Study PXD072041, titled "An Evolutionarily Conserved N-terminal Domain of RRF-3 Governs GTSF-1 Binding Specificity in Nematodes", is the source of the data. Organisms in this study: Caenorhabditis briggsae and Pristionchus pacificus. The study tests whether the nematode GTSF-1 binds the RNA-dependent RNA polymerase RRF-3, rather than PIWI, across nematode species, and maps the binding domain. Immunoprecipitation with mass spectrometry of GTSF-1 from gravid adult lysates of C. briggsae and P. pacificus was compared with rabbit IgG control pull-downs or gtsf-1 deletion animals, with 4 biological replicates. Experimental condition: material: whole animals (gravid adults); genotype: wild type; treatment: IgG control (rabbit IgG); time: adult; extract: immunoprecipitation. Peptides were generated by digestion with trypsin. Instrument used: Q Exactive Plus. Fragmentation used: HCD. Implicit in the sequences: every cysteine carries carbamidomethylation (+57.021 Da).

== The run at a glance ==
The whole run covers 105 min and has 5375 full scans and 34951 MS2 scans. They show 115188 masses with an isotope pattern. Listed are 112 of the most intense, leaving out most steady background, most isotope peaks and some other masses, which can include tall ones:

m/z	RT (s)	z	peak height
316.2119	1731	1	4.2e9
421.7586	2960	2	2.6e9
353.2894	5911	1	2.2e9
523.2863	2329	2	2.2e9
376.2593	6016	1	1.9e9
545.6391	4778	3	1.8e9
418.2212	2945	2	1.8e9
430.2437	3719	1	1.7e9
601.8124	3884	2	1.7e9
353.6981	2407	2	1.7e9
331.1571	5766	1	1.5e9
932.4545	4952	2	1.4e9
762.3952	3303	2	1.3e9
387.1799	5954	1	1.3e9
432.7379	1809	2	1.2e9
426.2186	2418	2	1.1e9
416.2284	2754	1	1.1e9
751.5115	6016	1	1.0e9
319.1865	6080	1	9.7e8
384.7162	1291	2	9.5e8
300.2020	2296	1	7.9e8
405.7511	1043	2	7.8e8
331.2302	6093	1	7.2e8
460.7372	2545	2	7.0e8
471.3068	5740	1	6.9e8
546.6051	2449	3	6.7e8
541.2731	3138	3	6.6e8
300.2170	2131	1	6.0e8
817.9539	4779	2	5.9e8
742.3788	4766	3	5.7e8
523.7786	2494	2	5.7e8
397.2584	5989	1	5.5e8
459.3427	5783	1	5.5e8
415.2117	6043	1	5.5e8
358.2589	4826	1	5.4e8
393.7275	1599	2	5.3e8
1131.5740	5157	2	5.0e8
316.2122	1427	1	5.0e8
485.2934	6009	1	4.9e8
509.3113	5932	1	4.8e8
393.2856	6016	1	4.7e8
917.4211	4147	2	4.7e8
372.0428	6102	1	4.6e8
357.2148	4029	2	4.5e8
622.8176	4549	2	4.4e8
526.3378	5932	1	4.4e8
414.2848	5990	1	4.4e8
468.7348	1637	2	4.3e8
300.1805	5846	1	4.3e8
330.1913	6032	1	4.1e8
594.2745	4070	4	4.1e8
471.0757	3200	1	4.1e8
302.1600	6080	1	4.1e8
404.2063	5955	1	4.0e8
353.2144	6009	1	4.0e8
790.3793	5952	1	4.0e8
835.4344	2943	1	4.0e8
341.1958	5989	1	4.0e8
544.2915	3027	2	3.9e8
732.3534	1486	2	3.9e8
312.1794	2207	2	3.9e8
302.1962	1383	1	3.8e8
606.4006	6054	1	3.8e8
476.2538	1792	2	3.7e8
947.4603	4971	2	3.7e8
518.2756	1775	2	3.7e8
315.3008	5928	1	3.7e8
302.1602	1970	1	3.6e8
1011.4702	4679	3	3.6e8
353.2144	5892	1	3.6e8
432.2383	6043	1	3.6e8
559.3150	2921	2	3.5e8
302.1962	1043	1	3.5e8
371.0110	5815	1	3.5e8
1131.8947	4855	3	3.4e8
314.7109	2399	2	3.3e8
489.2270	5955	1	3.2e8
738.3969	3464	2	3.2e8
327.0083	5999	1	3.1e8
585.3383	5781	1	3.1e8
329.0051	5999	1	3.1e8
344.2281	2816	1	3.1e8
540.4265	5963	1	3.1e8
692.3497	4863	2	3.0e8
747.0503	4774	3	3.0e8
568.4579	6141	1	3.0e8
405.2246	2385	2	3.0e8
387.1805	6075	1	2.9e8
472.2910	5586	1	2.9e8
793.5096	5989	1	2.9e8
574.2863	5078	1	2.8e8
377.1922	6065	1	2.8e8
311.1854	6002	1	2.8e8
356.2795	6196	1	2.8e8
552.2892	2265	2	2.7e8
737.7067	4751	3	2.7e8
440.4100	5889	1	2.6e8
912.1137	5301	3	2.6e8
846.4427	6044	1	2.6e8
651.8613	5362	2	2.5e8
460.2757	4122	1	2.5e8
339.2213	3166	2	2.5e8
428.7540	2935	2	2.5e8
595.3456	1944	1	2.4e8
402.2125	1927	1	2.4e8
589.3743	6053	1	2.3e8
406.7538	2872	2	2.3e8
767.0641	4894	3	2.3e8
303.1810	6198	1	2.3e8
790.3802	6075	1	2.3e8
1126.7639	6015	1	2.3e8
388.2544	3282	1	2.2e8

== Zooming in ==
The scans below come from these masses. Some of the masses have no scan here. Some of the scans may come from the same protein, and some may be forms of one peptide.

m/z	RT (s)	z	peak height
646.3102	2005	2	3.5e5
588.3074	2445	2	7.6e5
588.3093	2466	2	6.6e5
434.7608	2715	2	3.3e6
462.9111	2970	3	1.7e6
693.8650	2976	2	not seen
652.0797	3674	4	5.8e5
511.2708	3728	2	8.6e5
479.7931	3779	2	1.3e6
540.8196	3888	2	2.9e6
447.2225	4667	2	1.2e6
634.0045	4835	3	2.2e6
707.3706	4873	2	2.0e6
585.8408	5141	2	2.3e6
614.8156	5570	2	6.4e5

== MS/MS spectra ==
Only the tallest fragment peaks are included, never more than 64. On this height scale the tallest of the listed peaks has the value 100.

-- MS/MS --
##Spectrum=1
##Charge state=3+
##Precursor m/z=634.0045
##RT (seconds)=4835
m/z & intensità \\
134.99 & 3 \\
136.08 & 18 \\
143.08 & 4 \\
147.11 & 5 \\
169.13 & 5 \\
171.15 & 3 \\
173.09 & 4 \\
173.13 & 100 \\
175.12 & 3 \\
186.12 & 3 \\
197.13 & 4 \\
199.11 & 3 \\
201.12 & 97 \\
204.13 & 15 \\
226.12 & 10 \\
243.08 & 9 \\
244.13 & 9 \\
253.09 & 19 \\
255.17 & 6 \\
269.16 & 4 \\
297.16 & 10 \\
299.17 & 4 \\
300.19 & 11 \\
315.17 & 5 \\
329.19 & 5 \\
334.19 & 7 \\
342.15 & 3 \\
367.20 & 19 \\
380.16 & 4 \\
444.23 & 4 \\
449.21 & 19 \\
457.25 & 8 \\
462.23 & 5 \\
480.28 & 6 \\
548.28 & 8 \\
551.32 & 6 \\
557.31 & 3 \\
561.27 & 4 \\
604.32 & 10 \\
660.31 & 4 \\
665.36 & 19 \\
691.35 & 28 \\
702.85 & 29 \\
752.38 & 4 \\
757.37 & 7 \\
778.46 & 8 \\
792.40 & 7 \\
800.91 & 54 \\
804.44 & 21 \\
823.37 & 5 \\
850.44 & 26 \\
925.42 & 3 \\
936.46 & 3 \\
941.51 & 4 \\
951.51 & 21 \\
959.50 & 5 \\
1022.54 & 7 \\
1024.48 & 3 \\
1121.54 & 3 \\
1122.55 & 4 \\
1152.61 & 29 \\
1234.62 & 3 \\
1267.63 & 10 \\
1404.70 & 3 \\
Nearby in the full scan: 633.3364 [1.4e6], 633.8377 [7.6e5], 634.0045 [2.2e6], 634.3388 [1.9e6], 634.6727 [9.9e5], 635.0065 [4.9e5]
Marked peaks: 136.08 is imm(Y); 147.11 is y1; 169.13 is int. VP-CO; 173.13 is a2; 186.12 is y2-H2O; 197.13 is int. VP; 201.12 is b2; 204.13 is y2; 253.09 is int. HD; 299.17 is int. LNA; 300.19 is b3; 334.19 is int. PVH; 367.20 is y3; 449.21 is int. PVHD; 480.28 is y4; 551.32 is y5; 660.31 is int. PVHDPN; 665.36 is y6; 702.85 is y12^2+; 752.38 is y13^2+; 792.40 is y14-NH3^2+; 800.91 is y14^2+; 850.44 is y15^2+; 941.51 is y8; 959.50 is b9; 1122.55 is b10; 1152.61 is y10; 1267.63 is y11; 1404.70 is y12
Peptide: SLVPVHDPNYLNALYGK
Posterior probability: 99%
From: Eukaryotic translation initiation factor 3 subunit E (WBGene00278056, A0A2A6BDC6, Pristionchus pacificus)
Looks chimeric with: AATAFLSFGAGPR, charge 2, m/z 633.34; its peaks: 143.08 is b2; 175.12 is y1; 244.13 is b3; 315.17 is b4; 329.19 is y3; 457.25 is y5; 462.23 is b5; 604.32 is y6; 691.35 is y7; 804.44 is y8; 951.51 is y9; 1022.54 is y10

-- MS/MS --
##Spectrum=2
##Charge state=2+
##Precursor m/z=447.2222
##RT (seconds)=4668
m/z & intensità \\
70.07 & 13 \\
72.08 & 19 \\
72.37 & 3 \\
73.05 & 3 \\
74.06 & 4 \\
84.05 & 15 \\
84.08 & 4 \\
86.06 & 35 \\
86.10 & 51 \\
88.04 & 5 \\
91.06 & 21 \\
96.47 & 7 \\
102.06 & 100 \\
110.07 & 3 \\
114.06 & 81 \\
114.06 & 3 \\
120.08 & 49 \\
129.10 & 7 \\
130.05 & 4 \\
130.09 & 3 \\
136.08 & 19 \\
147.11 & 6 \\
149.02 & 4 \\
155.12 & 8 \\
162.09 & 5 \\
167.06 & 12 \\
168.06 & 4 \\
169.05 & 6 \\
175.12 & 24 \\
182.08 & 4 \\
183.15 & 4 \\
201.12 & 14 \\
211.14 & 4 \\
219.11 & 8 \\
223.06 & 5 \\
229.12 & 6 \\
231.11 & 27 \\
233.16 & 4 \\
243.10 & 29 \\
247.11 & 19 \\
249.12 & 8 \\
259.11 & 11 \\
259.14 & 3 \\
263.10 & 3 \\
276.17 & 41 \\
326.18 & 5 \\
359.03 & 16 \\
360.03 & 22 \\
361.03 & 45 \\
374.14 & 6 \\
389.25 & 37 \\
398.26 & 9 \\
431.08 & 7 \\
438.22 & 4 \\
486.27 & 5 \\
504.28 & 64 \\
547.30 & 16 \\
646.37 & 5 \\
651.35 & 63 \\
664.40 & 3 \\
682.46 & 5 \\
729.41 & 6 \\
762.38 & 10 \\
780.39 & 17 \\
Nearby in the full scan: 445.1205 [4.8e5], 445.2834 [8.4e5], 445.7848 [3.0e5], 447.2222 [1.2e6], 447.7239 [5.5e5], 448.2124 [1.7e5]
Marked peaks: 74.06 is imm(T); 84.05 is imm(E-H2O); 86.06 is a1; 86.10 is imm(L/I); 88.04 is imm(D); 102.06 is imm(E); 114.06 is b1; 120.08 is imm(F); 175.12 is y1; 201.12 is int. DL-CO; 229.12 is int. DL; 243.10 is b2; 259.14 is y2-NH3; 263.10 is int. FD; 276.17 is y2; 326.18 is y5^2+; 389.25 is y3; 438.22 is precursor-H2O^2+; 486.27 is y4-H2O; 504.28 is y4; 651.35 is y5; 762.38 is y6-H2O; 780.39 is y6
Peptide: [Acetyl]-AEFDLTR
Posterior probability: 99%
From: Eukaryotic translation initiation factor 3 subunit E (WBGene00278056, A0A2A6BDC6, Pristionchus pacificus)

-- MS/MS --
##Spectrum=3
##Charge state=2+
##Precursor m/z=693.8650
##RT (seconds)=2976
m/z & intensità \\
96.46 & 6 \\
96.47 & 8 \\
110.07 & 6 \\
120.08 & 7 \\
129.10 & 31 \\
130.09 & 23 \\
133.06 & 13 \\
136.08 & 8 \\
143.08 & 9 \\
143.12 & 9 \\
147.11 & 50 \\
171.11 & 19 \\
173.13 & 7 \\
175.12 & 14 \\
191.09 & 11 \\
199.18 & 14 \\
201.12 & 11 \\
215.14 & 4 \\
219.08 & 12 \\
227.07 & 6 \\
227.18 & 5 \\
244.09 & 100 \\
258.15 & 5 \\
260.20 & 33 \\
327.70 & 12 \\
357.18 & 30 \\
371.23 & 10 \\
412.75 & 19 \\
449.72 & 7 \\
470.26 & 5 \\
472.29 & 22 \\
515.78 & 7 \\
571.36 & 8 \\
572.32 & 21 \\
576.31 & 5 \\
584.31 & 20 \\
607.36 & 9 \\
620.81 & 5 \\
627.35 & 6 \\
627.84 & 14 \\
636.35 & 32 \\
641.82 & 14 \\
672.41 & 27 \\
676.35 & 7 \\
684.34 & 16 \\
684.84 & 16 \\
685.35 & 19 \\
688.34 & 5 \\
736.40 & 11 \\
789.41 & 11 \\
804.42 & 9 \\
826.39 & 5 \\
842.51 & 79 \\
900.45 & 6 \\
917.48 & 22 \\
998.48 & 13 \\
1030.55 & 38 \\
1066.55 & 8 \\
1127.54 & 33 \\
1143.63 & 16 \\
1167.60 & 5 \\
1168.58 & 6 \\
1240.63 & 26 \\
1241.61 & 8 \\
Marked peaks: 129.10 is y1-H2O; 130.09 is y1-NH3; 147.11 is y1; 199.18 is int. IL-CO; 227.07 is b2-NH3; 227.18 is int. IL; 244.09 is b2; 260.20 is y2; 357.18 is b3; 371.23 is y3-H2O; 470.26 is b4; 515.78 is y8^2+; 572.32 is y9^2+; 620.81 is b10^2+; 627.35 is y10-H2O^2+; 627.84 is y10-NH3^2+; 636.35 is y10^2+; 685.35 is precursor-NH3^2+; 789.41 is y6; 900.45 is y7-NH3; 917.48 is y7; 998.48 is b8; 1030.55 is y8; 1127.54 is b9; 1143.63 is y9; 1240.63 is b10
Peptide: DQILQERDELK
Posterior probability: 99%
From: Eukaryotic translation initiation factor 3 subunit E (WBGene00278056, A0A2A6BDC6, Pristionchus pacificus)

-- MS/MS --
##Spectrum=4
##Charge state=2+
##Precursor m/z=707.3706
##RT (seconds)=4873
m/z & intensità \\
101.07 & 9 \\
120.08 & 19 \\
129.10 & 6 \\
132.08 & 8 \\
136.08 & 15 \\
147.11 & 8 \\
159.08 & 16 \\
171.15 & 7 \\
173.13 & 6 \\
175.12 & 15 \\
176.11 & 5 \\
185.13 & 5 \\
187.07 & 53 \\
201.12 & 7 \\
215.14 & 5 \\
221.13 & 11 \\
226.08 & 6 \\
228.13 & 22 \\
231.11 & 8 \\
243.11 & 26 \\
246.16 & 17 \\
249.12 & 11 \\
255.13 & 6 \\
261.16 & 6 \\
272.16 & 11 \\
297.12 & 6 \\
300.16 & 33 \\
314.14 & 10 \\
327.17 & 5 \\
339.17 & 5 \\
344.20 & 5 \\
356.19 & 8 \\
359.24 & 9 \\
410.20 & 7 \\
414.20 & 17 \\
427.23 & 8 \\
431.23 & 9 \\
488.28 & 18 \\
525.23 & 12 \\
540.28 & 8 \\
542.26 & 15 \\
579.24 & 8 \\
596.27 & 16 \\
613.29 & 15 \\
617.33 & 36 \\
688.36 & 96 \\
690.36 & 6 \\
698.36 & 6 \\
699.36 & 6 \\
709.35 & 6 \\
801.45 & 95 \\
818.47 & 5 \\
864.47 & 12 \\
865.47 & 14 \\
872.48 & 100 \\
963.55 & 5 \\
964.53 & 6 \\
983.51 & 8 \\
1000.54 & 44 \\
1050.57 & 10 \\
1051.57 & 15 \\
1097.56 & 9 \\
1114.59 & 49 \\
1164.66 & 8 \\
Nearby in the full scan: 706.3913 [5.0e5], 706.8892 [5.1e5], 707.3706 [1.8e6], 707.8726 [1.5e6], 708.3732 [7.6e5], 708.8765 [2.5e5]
Marked peaks: 101.07 is imm(Q); 159.08 is a2; 175.12 is y1; 185.13 is int. AL; 187.07 is b2; 228.13 is int. LN; 243.11 is int. NQ; 246.16 is y2; 272.16 is a3; 300.16 is b3; 314.14 is int. NQA; 356.19 is int. LNQ; 359.24 is y3; 414.20 is b4; 427.23 is int. ALNQ; 488.28 is y4; 525.23 is b5-NH3; 542.26 is b5; 596.27 is b6-NH3; 613.29 is b6; 617.33 is y5; 688.36 is y6; 698.36 is precursor-H2O^2+; 709.35 is b7-NH3; 801.45 is y7; 872.48 is y8; 983.51 is y9-NH3; 1000.54 is y9; 1097.56 is y10-NH3; 1114.59 is y10
Peptide: DALNQALAEEIAR
Posterior probability: 99%
From: Pyruvate dehydrogenase E1 component subunit beta (WBGene00095747, A0A2A6BVV0, Pristionchus pacificus)

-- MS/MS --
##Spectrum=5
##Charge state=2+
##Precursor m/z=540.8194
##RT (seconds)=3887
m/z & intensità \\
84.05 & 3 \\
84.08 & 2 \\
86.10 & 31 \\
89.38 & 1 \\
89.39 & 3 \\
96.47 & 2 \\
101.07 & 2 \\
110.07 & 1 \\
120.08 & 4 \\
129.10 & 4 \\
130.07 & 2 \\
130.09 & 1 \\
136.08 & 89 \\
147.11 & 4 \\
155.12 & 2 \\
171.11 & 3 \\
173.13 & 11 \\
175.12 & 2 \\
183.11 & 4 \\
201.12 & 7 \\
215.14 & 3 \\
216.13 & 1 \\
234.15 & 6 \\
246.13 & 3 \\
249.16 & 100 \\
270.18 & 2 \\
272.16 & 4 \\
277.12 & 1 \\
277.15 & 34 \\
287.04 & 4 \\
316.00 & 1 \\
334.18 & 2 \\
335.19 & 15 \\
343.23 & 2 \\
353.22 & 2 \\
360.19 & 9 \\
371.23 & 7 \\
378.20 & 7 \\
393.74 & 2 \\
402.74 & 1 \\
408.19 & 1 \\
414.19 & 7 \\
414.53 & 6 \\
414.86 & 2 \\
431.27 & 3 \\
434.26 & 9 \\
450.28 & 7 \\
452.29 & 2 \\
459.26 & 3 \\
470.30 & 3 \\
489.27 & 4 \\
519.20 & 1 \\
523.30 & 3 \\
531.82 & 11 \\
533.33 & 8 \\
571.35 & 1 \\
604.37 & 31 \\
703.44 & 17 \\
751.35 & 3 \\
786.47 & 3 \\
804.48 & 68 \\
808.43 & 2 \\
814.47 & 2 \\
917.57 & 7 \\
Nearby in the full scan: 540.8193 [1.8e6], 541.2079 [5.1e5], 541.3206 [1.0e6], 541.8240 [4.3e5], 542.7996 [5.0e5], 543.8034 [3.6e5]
Marked peaks: 84.08 is imm(K-NH3); 86.10 is imm(L/I); 129.10 is y1-H2O; 130.09 is y1-NH3; 136.08 is imm(Y); 147.11 is y1; 171.11 is int. VA; 173.13 is int. TV-CO; 183.11 is int. TV-H2O; 201.12 is int. TV; 215.14 is int. LT; 216.13 is y2-H2O; 234.15 is y2; 249.16 is a2; 270.18 is int. VAV; 272.16 is int. TVA; 277.15 is b2; 335.19 is y3; 360.19 is b3-H2O; 371.23 is int. TVAV; 378.20 is b3; 393.74 is y8-H2O^2+; 402.74 is y8^2+; 434.26 is y4; 450.28 is y9-H2O^2+; 459.26 is b4-H2O; 531.82 is precursor-H2O^2+; 533.33 is y5; 604.37 is y6; 703.44 is y7; 786.47 is y8-H2O; 804.48 is y8; 917.57 is y9
Peptide: YLTVAVVTSK
Posterior probability: 99%
From: Eukaryotic translation initiation factor 3 subunit E (WBGene00278056, A0A2A6BDC6, Pristionchus pacificus)

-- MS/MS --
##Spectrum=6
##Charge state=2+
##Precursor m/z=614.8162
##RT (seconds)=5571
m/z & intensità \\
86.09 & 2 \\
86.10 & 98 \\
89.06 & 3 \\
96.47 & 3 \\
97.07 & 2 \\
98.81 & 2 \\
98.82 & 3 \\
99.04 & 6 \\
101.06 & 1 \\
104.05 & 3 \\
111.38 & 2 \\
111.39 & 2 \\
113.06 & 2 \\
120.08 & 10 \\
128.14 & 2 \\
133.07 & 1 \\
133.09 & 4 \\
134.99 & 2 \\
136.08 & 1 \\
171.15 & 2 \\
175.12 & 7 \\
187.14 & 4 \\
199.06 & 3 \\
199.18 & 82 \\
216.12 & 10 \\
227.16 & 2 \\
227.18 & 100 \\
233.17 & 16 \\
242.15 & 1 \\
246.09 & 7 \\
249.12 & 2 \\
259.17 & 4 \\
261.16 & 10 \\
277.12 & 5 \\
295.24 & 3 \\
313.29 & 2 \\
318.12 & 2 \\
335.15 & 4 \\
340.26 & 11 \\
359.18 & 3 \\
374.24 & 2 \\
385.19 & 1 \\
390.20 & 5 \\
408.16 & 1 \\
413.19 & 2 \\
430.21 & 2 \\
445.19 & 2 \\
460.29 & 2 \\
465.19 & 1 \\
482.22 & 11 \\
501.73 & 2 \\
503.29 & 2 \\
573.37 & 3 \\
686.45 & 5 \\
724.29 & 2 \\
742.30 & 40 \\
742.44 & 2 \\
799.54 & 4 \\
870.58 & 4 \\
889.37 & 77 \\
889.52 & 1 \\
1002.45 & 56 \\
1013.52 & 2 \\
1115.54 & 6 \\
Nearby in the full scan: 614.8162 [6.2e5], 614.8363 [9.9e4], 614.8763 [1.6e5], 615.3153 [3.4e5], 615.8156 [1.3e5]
Marked peaks: 86.10 is imm(L/I); 104.05 is imm(M); 120.08 is imm(F); 175.12 is y1; 199.18 is a2; 227.18 is b2; 233.17 is int. IF-CO; 249.12 is int. FE-CO; 261.16 is int. IF; 277.12 is int. FE; 318.12 is y2-NH3; 335.15 is y2; 340.26 is b3; 374.24 is int. LIF; 390.20 is int. IFE; 408.16 is int. FEM; 445.19 is y6^2+; 465.19 is y3-NH3; 482.22 is y3; 501.73 is y7^2+; 503.29 is int. LIFE; 724.29 is y5-H2O; 742.30 is y5; 889.37 is y6; 1002.45 is y7; 1115.54 is y8
Peptide: LLIFEMFCR
Posterior probability: 99%
From: Eukaryotic translation initiation factor 3 subunit E (WBGene00278056, A0A2A6BDC6, Pristionchus pacificus)

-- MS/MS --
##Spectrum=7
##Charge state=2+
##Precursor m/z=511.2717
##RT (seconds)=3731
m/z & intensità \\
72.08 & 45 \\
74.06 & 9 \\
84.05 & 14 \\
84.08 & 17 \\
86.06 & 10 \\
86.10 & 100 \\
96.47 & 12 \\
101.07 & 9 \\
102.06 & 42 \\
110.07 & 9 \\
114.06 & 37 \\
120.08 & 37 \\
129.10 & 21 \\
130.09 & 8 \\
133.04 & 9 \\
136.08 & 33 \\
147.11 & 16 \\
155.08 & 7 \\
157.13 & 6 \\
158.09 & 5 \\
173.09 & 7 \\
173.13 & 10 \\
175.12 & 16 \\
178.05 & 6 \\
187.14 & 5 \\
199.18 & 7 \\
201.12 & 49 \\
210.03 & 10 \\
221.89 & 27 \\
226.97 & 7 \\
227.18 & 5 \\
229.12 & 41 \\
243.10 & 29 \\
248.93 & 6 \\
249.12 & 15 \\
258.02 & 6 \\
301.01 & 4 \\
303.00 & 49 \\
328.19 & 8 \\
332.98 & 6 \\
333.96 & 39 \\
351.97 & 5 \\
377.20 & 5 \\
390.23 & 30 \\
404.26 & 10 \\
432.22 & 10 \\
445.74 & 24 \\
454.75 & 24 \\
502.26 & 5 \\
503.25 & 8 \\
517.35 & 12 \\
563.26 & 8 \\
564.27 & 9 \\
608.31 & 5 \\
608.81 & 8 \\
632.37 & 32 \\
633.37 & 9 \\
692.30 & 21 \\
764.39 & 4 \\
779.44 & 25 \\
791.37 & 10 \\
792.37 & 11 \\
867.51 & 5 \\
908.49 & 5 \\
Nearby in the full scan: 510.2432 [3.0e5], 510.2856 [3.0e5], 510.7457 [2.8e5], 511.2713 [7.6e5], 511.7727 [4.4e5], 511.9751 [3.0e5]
Relative to scan 2, this peptide measures about 128.10 Da heavier. Recurring here: that scan's b1 and b2. Moved by the same mass, divided by the ion's charge: that scan's y2 to 404.26 (y3 here), y3 to 517.35 (y4 here), y4 to 632.37 (y5 here), y5 to 779.44 (y6 here), y5^2+ to 390.23 (y6^2+ here).
Marked peaks: 74.06 is imm(T); 84.05 is imm(E-H2O); 84.08 is imm(K-NH3); 86.06 is a1; 86.10 is imm(L/I); 102.06 is imm(E); 114.06 is b1; 120.08 is imm(F); 129.10 is y1-H2O; 130.09 is y1-NH3; 147.11 is y1; 243.10 is b2; 390.23 is y6^2+; 404.26 is y3; 445.74 is y7-H2O^2+; 454.75 is y7^2+; 502.26 is precursor-H2O^2+; 517.35 is y4; 632.37 is y5; 779.44 is y6; 908.49 is y7
Peptide: [Acetyl]-AEFDLTRK
Posterior probability: 99%
From: Eukaryotic translation initiation factor 3 subunit E (WBGene00278056, A0A2A6BDC6, Pristionchus pacificus)

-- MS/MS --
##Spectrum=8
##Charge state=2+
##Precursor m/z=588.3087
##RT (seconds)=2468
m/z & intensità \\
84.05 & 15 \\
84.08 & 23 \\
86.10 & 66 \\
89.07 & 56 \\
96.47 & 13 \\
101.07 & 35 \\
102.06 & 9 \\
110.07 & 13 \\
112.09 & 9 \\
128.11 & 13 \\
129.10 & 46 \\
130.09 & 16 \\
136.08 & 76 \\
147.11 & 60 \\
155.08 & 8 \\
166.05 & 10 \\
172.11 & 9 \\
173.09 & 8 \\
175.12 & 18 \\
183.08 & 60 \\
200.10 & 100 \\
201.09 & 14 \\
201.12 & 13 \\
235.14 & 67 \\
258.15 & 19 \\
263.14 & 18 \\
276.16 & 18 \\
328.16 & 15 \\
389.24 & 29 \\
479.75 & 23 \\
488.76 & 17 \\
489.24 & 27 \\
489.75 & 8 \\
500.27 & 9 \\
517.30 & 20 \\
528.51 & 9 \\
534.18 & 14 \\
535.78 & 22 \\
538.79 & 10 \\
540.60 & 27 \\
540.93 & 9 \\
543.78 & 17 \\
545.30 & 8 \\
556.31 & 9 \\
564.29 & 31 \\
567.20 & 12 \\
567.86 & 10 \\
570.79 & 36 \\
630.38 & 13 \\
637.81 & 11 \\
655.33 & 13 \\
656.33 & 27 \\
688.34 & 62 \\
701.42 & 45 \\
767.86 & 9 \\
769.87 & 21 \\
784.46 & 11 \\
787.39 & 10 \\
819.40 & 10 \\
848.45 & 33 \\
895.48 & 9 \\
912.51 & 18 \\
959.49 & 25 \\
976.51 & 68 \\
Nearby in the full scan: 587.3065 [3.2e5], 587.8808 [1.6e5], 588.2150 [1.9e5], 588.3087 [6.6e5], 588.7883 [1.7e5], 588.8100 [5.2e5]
Marked peaks: 84.05 is imm(E-H2O); 84.08 is imm(K-NH3); 86.10 is imm(L/I); 101.07 is imm(Q); 102.06 is imm(E); 129.10 is y1-H2O; 130.09 is y1-NH3; 147.11 is y1; 172.11 is a2; 183.08 is b2-NH3; 200.10 is b2; 258.15 is y2-H2O; 276.16 is y2; 328.16 is b3; 389.24 is y3; 479.75 is y8-H2O^2+; 488.76 is y8^2+; 500.27 is y4-NH3; 517.30 is y4; 543.78 is y9-H2O^2+; 556.31 is precursor-CH4SO^2+; 630.38 is y5; 701.42 is y6; 784.46 is y7-CH4SO; 848.45 is y7; 912.51 is y8-CH4SO; 959.49 is y8-NH3; 976.51 is y8
Peptide: AQQM[Oxidation]ALQLEK
Posterior probability: 99%
From: Eukaryotic translation initiation factor 3 subunit E (WBGene00278056, A0A2A6BDC6, Pristionchus pacificus)

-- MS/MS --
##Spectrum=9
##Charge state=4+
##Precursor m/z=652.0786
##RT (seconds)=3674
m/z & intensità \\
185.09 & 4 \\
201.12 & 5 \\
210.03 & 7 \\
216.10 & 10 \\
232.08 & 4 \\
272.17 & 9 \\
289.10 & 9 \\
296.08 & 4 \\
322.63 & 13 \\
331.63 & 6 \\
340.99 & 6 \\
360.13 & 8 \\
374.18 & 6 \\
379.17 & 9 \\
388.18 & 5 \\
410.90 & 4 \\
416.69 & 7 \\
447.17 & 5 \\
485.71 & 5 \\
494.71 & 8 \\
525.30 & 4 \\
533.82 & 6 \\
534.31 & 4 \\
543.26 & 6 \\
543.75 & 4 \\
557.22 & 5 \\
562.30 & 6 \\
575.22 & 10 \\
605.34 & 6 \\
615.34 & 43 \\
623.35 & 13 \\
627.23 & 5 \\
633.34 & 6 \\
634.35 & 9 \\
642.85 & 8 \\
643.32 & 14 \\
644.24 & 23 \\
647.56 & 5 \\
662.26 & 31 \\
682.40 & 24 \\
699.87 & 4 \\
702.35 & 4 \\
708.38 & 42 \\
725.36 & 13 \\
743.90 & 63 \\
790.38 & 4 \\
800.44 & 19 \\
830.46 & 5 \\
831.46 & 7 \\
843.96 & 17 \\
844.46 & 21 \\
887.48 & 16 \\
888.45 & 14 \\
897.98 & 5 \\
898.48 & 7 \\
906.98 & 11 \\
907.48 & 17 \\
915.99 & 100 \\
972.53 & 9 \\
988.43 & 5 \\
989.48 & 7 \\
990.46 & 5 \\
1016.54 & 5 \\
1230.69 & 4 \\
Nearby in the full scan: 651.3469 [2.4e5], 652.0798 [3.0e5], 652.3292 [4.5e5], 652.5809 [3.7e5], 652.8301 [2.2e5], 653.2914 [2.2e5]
Marked peaks: none made
Peptide: unknown

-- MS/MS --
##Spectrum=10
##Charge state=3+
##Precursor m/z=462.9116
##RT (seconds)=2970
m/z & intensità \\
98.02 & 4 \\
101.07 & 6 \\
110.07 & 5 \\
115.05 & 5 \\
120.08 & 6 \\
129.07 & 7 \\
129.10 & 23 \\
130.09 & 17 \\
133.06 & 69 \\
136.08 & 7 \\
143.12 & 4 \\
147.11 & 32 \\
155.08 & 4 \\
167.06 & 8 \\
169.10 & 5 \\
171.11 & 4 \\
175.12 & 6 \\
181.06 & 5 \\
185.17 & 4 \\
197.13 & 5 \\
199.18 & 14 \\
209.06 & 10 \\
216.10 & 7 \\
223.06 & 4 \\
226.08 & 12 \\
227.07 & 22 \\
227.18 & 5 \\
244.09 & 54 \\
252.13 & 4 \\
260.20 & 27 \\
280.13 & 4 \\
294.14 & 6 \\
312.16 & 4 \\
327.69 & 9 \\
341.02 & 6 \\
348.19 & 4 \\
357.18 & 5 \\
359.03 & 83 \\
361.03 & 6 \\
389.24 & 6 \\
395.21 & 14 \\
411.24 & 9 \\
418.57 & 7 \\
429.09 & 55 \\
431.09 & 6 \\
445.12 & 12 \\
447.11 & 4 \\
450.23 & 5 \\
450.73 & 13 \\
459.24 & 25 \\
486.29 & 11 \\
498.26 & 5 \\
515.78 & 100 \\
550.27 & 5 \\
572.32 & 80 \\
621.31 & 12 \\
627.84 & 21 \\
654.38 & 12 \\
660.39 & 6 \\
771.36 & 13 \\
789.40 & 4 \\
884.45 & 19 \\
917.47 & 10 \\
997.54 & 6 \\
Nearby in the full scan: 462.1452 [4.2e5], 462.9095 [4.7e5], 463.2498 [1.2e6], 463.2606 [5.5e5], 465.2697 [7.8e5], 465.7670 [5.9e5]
Same neutral mass as scan 3, in a different charge state and at about the same time. The peaks in common include that scan's b2, b3, y1, y2, y7, y8^2+ and y9^2+.
Marked peaks: 101.07 is imm(Q); 129.10 is y1-H2O; 130.09 is y1-NH3; 147.11 is y1; 199.18 is int. IL-CO; 216.10 is a2; 226.08 is b2-H2O; 227.07 is b2-NH3; 227.18 is int. IL; 244.09 is b2; 260.20 is y2; 357.18 is b3; 389.24 is y3; 395.21 is y6^2+; 450.23 is y7-H2O^2+; 450.73 is y7-NH3^2+; 459.24 is y7^2+; 515.78 is y8^2+; 572.32 is y9^2+; 627.84 is y10-NH3^2+; 917.47 is y7
Peptide: DQILQERDELK
Posterior probability: 99%
From: Eukaryotic translation initiation factor 3 subunit E (WBGene00278056, A0A2A6BDC6, Pristionchus pacificus)

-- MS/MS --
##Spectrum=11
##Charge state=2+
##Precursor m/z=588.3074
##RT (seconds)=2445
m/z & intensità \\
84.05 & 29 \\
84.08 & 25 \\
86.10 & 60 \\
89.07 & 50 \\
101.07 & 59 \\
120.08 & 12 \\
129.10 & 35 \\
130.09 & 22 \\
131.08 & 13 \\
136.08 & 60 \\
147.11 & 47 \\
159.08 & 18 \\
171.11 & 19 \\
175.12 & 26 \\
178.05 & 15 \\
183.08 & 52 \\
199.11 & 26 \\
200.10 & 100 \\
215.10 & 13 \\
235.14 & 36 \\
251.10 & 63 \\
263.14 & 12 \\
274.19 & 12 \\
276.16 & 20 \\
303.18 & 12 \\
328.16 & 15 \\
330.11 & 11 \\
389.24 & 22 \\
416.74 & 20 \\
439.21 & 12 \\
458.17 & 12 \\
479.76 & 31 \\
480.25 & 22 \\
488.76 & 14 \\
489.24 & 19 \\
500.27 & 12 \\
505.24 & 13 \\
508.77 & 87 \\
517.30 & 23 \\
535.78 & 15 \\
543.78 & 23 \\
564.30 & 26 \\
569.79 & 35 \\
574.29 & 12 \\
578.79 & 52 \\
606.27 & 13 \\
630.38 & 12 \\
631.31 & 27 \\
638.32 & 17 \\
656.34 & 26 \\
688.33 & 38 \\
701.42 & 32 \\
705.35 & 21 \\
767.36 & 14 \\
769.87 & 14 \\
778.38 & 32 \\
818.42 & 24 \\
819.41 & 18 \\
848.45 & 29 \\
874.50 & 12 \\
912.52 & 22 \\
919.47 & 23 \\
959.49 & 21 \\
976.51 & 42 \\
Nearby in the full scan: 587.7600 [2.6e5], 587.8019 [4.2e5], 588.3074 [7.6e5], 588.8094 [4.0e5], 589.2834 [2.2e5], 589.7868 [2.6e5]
Same precursor as scan 8 and at about the same time. The peaks in common include that scan's y2, y3, y4, y5, y6, y7, y8 and y8^2+.
Marked peaks: 84.05 is imm(E-H2O); 84.08 is imm(K-NH3); 86.10 is imm(L/I); 101.07 is imm(Q); 129.10 is y1-H2O; 130.09 is y1-NH3; 147.11 is y1; 183.08 is b2-NH3; 200.10 is b2; 276.16 is y2; 328.16 is b3; 389.24 is y3; 458.17 is b4-NH3; 479.76 is y8-H2O^2+; 480.25 is y8-NH3^2+; 488.76 is y8^2+; 500.27 is y4-NH3; 517.30 is y4; 543.78 is y9-H2O^2+; 630.38 is y5; 701.42 is y6; 848.45 is y7; 912.52 is y8-CH4SO; 959.49 is y8-NH3; 976.51 is y8
Peptide: AQQM[Oxidation]ALQLEK
Posterior probability: 99%
From: Eukaryotic translation initiation factor 3 subunit E (WBGene00278056, A0A2A6BDC6, Pristionchus pacificus)

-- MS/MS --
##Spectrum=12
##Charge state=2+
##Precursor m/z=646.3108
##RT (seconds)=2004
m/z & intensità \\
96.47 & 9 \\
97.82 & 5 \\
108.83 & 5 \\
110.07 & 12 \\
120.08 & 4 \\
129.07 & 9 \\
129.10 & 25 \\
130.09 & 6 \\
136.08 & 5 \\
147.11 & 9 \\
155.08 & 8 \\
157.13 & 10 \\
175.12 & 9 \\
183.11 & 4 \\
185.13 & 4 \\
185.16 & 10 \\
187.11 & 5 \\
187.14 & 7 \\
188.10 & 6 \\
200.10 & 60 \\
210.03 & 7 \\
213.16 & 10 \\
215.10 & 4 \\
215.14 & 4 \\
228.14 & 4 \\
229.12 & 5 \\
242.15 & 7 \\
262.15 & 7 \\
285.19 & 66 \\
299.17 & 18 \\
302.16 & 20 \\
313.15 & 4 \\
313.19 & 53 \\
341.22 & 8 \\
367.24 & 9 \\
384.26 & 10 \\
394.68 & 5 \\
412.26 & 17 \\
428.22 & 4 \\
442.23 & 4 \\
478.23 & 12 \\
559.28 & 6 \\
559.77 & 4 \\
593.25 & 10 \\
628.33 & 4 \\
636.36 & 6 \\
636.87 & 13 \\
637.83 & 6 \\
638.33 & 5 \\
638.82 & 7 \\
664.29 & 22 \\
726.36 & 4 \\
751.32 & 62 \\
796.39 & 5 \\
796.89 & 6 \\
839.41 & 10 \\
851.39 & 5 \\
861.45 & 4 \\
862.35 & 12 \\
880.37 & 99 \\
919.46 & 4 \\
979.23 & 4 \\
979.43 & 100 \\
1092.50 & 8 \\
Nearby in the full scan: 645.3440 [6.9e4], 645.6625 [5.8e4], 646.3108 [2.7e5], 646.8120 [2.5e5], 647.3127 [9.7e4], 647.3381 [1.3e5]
Marked peaks: 129.07 is b2; 157.13 is int. AI-CO; 175.12 is y1; 185.13 is int. AI; 185.16 is int. IV-CO; 200.10 is b3; 213.16 is int. IV; 229.12 is int. VE; 242.15 is int. GAI; 262.15 is y2; 285.19 is a4; 313.19 is b4; 341.22 is int. GAIV; 384.26 is a5; 412.26 is b5; 478.23 is y4; 593.25 is y5; 628.33 is b7; 664.29 is y6; 751.32 is y7; 796.39 is b9-H2O; 862.35 is y8-H2O; 880.37 is y8; 979.43 is y9
Peptide: AGAIVESADESSR
Posterior probability: 99%
From: Gbf-1 (WBGene00281507, A0A2A6CEE9, Pristionchus pacificus)

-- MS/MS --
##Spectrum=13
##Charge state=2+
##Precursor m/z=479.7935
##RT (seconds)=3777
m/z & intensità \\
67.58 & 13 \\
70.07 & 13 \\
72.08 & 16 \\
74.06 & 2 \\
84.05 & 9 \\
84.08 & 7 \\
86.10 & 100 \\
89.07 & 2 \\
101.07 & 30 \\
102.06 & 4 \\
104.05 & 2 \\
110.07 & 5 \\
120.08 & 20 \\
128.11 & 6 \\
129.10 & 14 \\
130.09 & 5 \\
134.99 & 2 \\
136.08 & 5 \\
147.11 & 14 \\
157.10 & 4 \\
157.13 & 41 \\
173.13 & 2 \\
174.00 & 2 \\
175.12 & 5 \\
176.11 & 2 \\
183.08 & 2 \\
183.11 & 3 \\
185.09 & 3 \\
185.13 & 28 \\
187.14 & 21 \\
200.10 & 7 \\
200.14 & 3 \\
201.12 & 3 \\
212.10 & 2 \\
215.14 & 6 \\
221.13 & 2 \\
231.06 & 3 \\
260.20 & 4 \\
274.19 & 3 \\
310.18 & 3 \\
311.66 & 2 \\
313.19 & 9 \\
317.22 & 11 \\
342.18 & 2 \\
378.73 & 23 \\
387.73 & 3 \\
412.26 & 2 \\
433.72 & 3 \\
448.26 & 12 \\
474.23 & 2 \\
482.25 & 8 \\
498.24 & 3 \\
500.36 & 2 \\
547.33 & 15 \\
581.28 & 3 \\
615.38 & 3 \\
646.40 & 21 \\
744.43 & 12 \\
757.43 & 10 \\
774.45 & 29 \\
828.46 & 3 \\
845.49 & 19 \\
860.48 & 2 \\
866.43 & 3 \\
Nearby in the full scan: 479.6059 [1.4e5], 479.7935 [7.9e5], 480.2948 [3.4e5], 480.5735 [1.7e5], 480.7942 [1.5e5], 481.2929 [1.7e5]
Marked peaks: 72.08 is imm(V); 84.05 is imm(Q-NH3); 84.08 is imm(K-NH3); 86.10 is imm(L/I); 101.07 is imm(Q); 104.05 is imm(M); 129.10 is y1-H2O; 130.09 is y1-NH3; 147.11 is y1; 157.13 is a2; 185.13 is b2; 200.10 is int. AQ; 260.20 is y2; 313.19 is b3; 317.22 is y3; 387.73 is y7^2+; 412.26 is b4; 448.26 is y4; 547.33 is y5; 646.40 is y6; 757.43 is y7-NH3; 774.45 is y7; 828.46 is y8-NH3; 845.49 is y8
Peptide: LAQVVMGIK
Posterior probability: 99%
From: Eukaryotic translation initiation factor 3 subunit E (WBGene00278056, A0A2A6BDC6, Pristionchus pacificus)

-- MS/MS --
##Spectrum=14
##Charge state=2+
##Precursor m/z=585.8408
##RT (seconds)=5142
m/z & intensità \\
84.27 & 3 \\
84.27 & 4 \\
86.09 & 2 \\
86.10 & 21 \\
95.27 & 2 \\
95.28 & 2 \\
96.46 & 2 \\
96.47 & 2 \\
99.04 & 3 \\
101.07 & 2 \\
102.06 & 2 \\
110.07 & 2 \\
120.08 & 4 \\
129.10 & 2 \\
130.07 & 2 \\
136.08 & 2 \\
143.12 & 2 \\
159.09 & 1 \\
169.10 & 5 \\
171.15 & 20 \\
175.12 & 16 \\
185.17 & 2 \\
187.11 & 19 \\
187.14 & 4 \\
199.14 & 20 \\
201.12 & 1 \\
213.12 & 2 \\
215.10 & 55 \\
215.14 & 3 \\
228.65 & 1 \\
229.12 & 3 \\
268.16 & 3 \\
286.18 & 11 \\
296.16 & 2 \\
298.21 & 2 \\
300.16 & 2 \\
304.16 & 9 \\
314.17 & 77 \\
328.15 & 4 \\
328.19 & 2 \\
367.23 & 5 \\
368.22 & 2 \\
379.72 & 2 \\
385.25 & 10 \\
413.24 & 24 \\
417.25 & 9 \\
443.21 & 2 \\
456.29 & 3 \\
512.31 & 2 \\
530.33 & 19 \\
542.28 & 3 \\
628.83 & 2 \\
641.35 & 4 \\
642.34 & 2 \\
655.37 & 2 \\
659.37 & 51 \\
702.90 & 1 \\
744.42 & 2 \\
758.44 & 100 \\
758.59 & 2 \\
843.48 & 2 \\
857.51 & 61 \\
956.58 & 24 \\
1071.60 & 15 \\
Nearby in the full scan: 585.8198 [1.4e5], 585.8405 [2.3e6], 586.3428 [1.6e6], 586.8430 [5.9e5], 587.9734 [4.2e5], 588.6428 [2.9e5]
Marked peaks: 86.10 is imm(L/I); 102.06 is imm(E); 171.15 is int. VV-CO; 175.12 is y1; 187.11 is a2; 199.14 is int. VV; 201.12 is int. VE-CO; 215.10 is b2; 229.12 is int. VE; 286.18 is a3; 296.16 is b3-H2O; 298.21 is int. VVV; 304.16 is y2; 314.17 is b3; 328.19 is int. VVE; 379.72 is y6^2+; 385.25 is a4; 413.24 is b4; 417.25 is y3; 512.31 is b5; 530.33 is y4; 641.35 is b6; 642.34 is y5-NH3; 659.37 is y5; 758.44 is y6; 857.51 is y7; 956.58 is y8; 1071.60 is y9
Peptide: VDVVVEILER
Posterior probability: 99%
From: Eukaryotic translation initiation factor 3 subunit E (WBGene00278056, A0A2A6BDC6, Pristionchus pacificus)

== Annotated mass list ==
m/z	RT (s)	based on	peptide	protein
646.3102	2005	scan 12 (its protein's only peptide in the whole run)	AGAIVESADESSR	Gbf-1 (A0A2A6CEE9) (rests on one peptide)
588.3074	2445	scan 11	AQQM[Oxidation]ALQLEK	Eukaryotic translation initiation factor 3 subunit E (A0A2A6BDC6)
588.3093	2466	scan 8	AQQM[Oxidation]ALQLEK	Eukaryotic translation initiation factor 3 subunit E (A0A2A6BDC6)
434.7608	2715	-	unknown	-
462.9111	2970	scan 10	DQILQERDELK	Eukaryotic translation initiation factor 3 subunit E (A0A2A6BDC6)
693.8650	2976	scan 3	DQILQERDELK	Eukaryotic translation initiation factor 3 subunit E (A0A2A6BDC6)
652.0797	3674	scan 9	unknown	-
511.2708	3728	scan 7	[Acetyl]-AEFDLTRK	Eukaryotic translation initiation factor 3 subunit E (A0A2A6BDC6)
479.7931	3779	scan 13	LAQVVMGIK	Eukaryotic translation initiation factor 3 subunit E (A0A2A6BDC6)
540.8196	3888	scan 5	YLTVAVVTSK	Eukaryotic translation initiation factor 3 subunit E (A0A2A6BDC6)
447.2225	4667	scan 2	[Acetyl]-AEFDLTR	Eukaryotic translation initiation factor 3 subunit E (A0A2A6BDC6)
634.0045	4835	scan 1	SLVPVHDPNYLNALYGK	Eukaryotic translation initiation factor 3 subunit E (A0A2A6BDC6)
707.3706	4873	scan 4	DALNQALAEEIAR	Pyruvate dehydrogenase E1 component subunit beta (A0A2A6BVV0)
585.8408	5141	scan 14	VDVVVEILER	Eukaryotic translation initiation factor 3 subunit E (A0A2A6BDC6)
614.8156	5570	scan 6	LLIFEMFCR	Eukaryotic translation initiation factor 3 subunit E (A0A2A6BDC6)

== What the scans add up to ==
- Scans 1, 2, 3, 5, 6, 7, 8, 10, 11, 13 and 14: 9 peptides of Eukaryotic translation initiation factor 3 subunit E (WBGene00278056, A0A2A6BDC6, Pristionchus pacificus). These scans cover residues 2-9, 72-82, 85-94, 156-172, 256-265, 336-344, 387-395 and 414-423 of its 433 residues.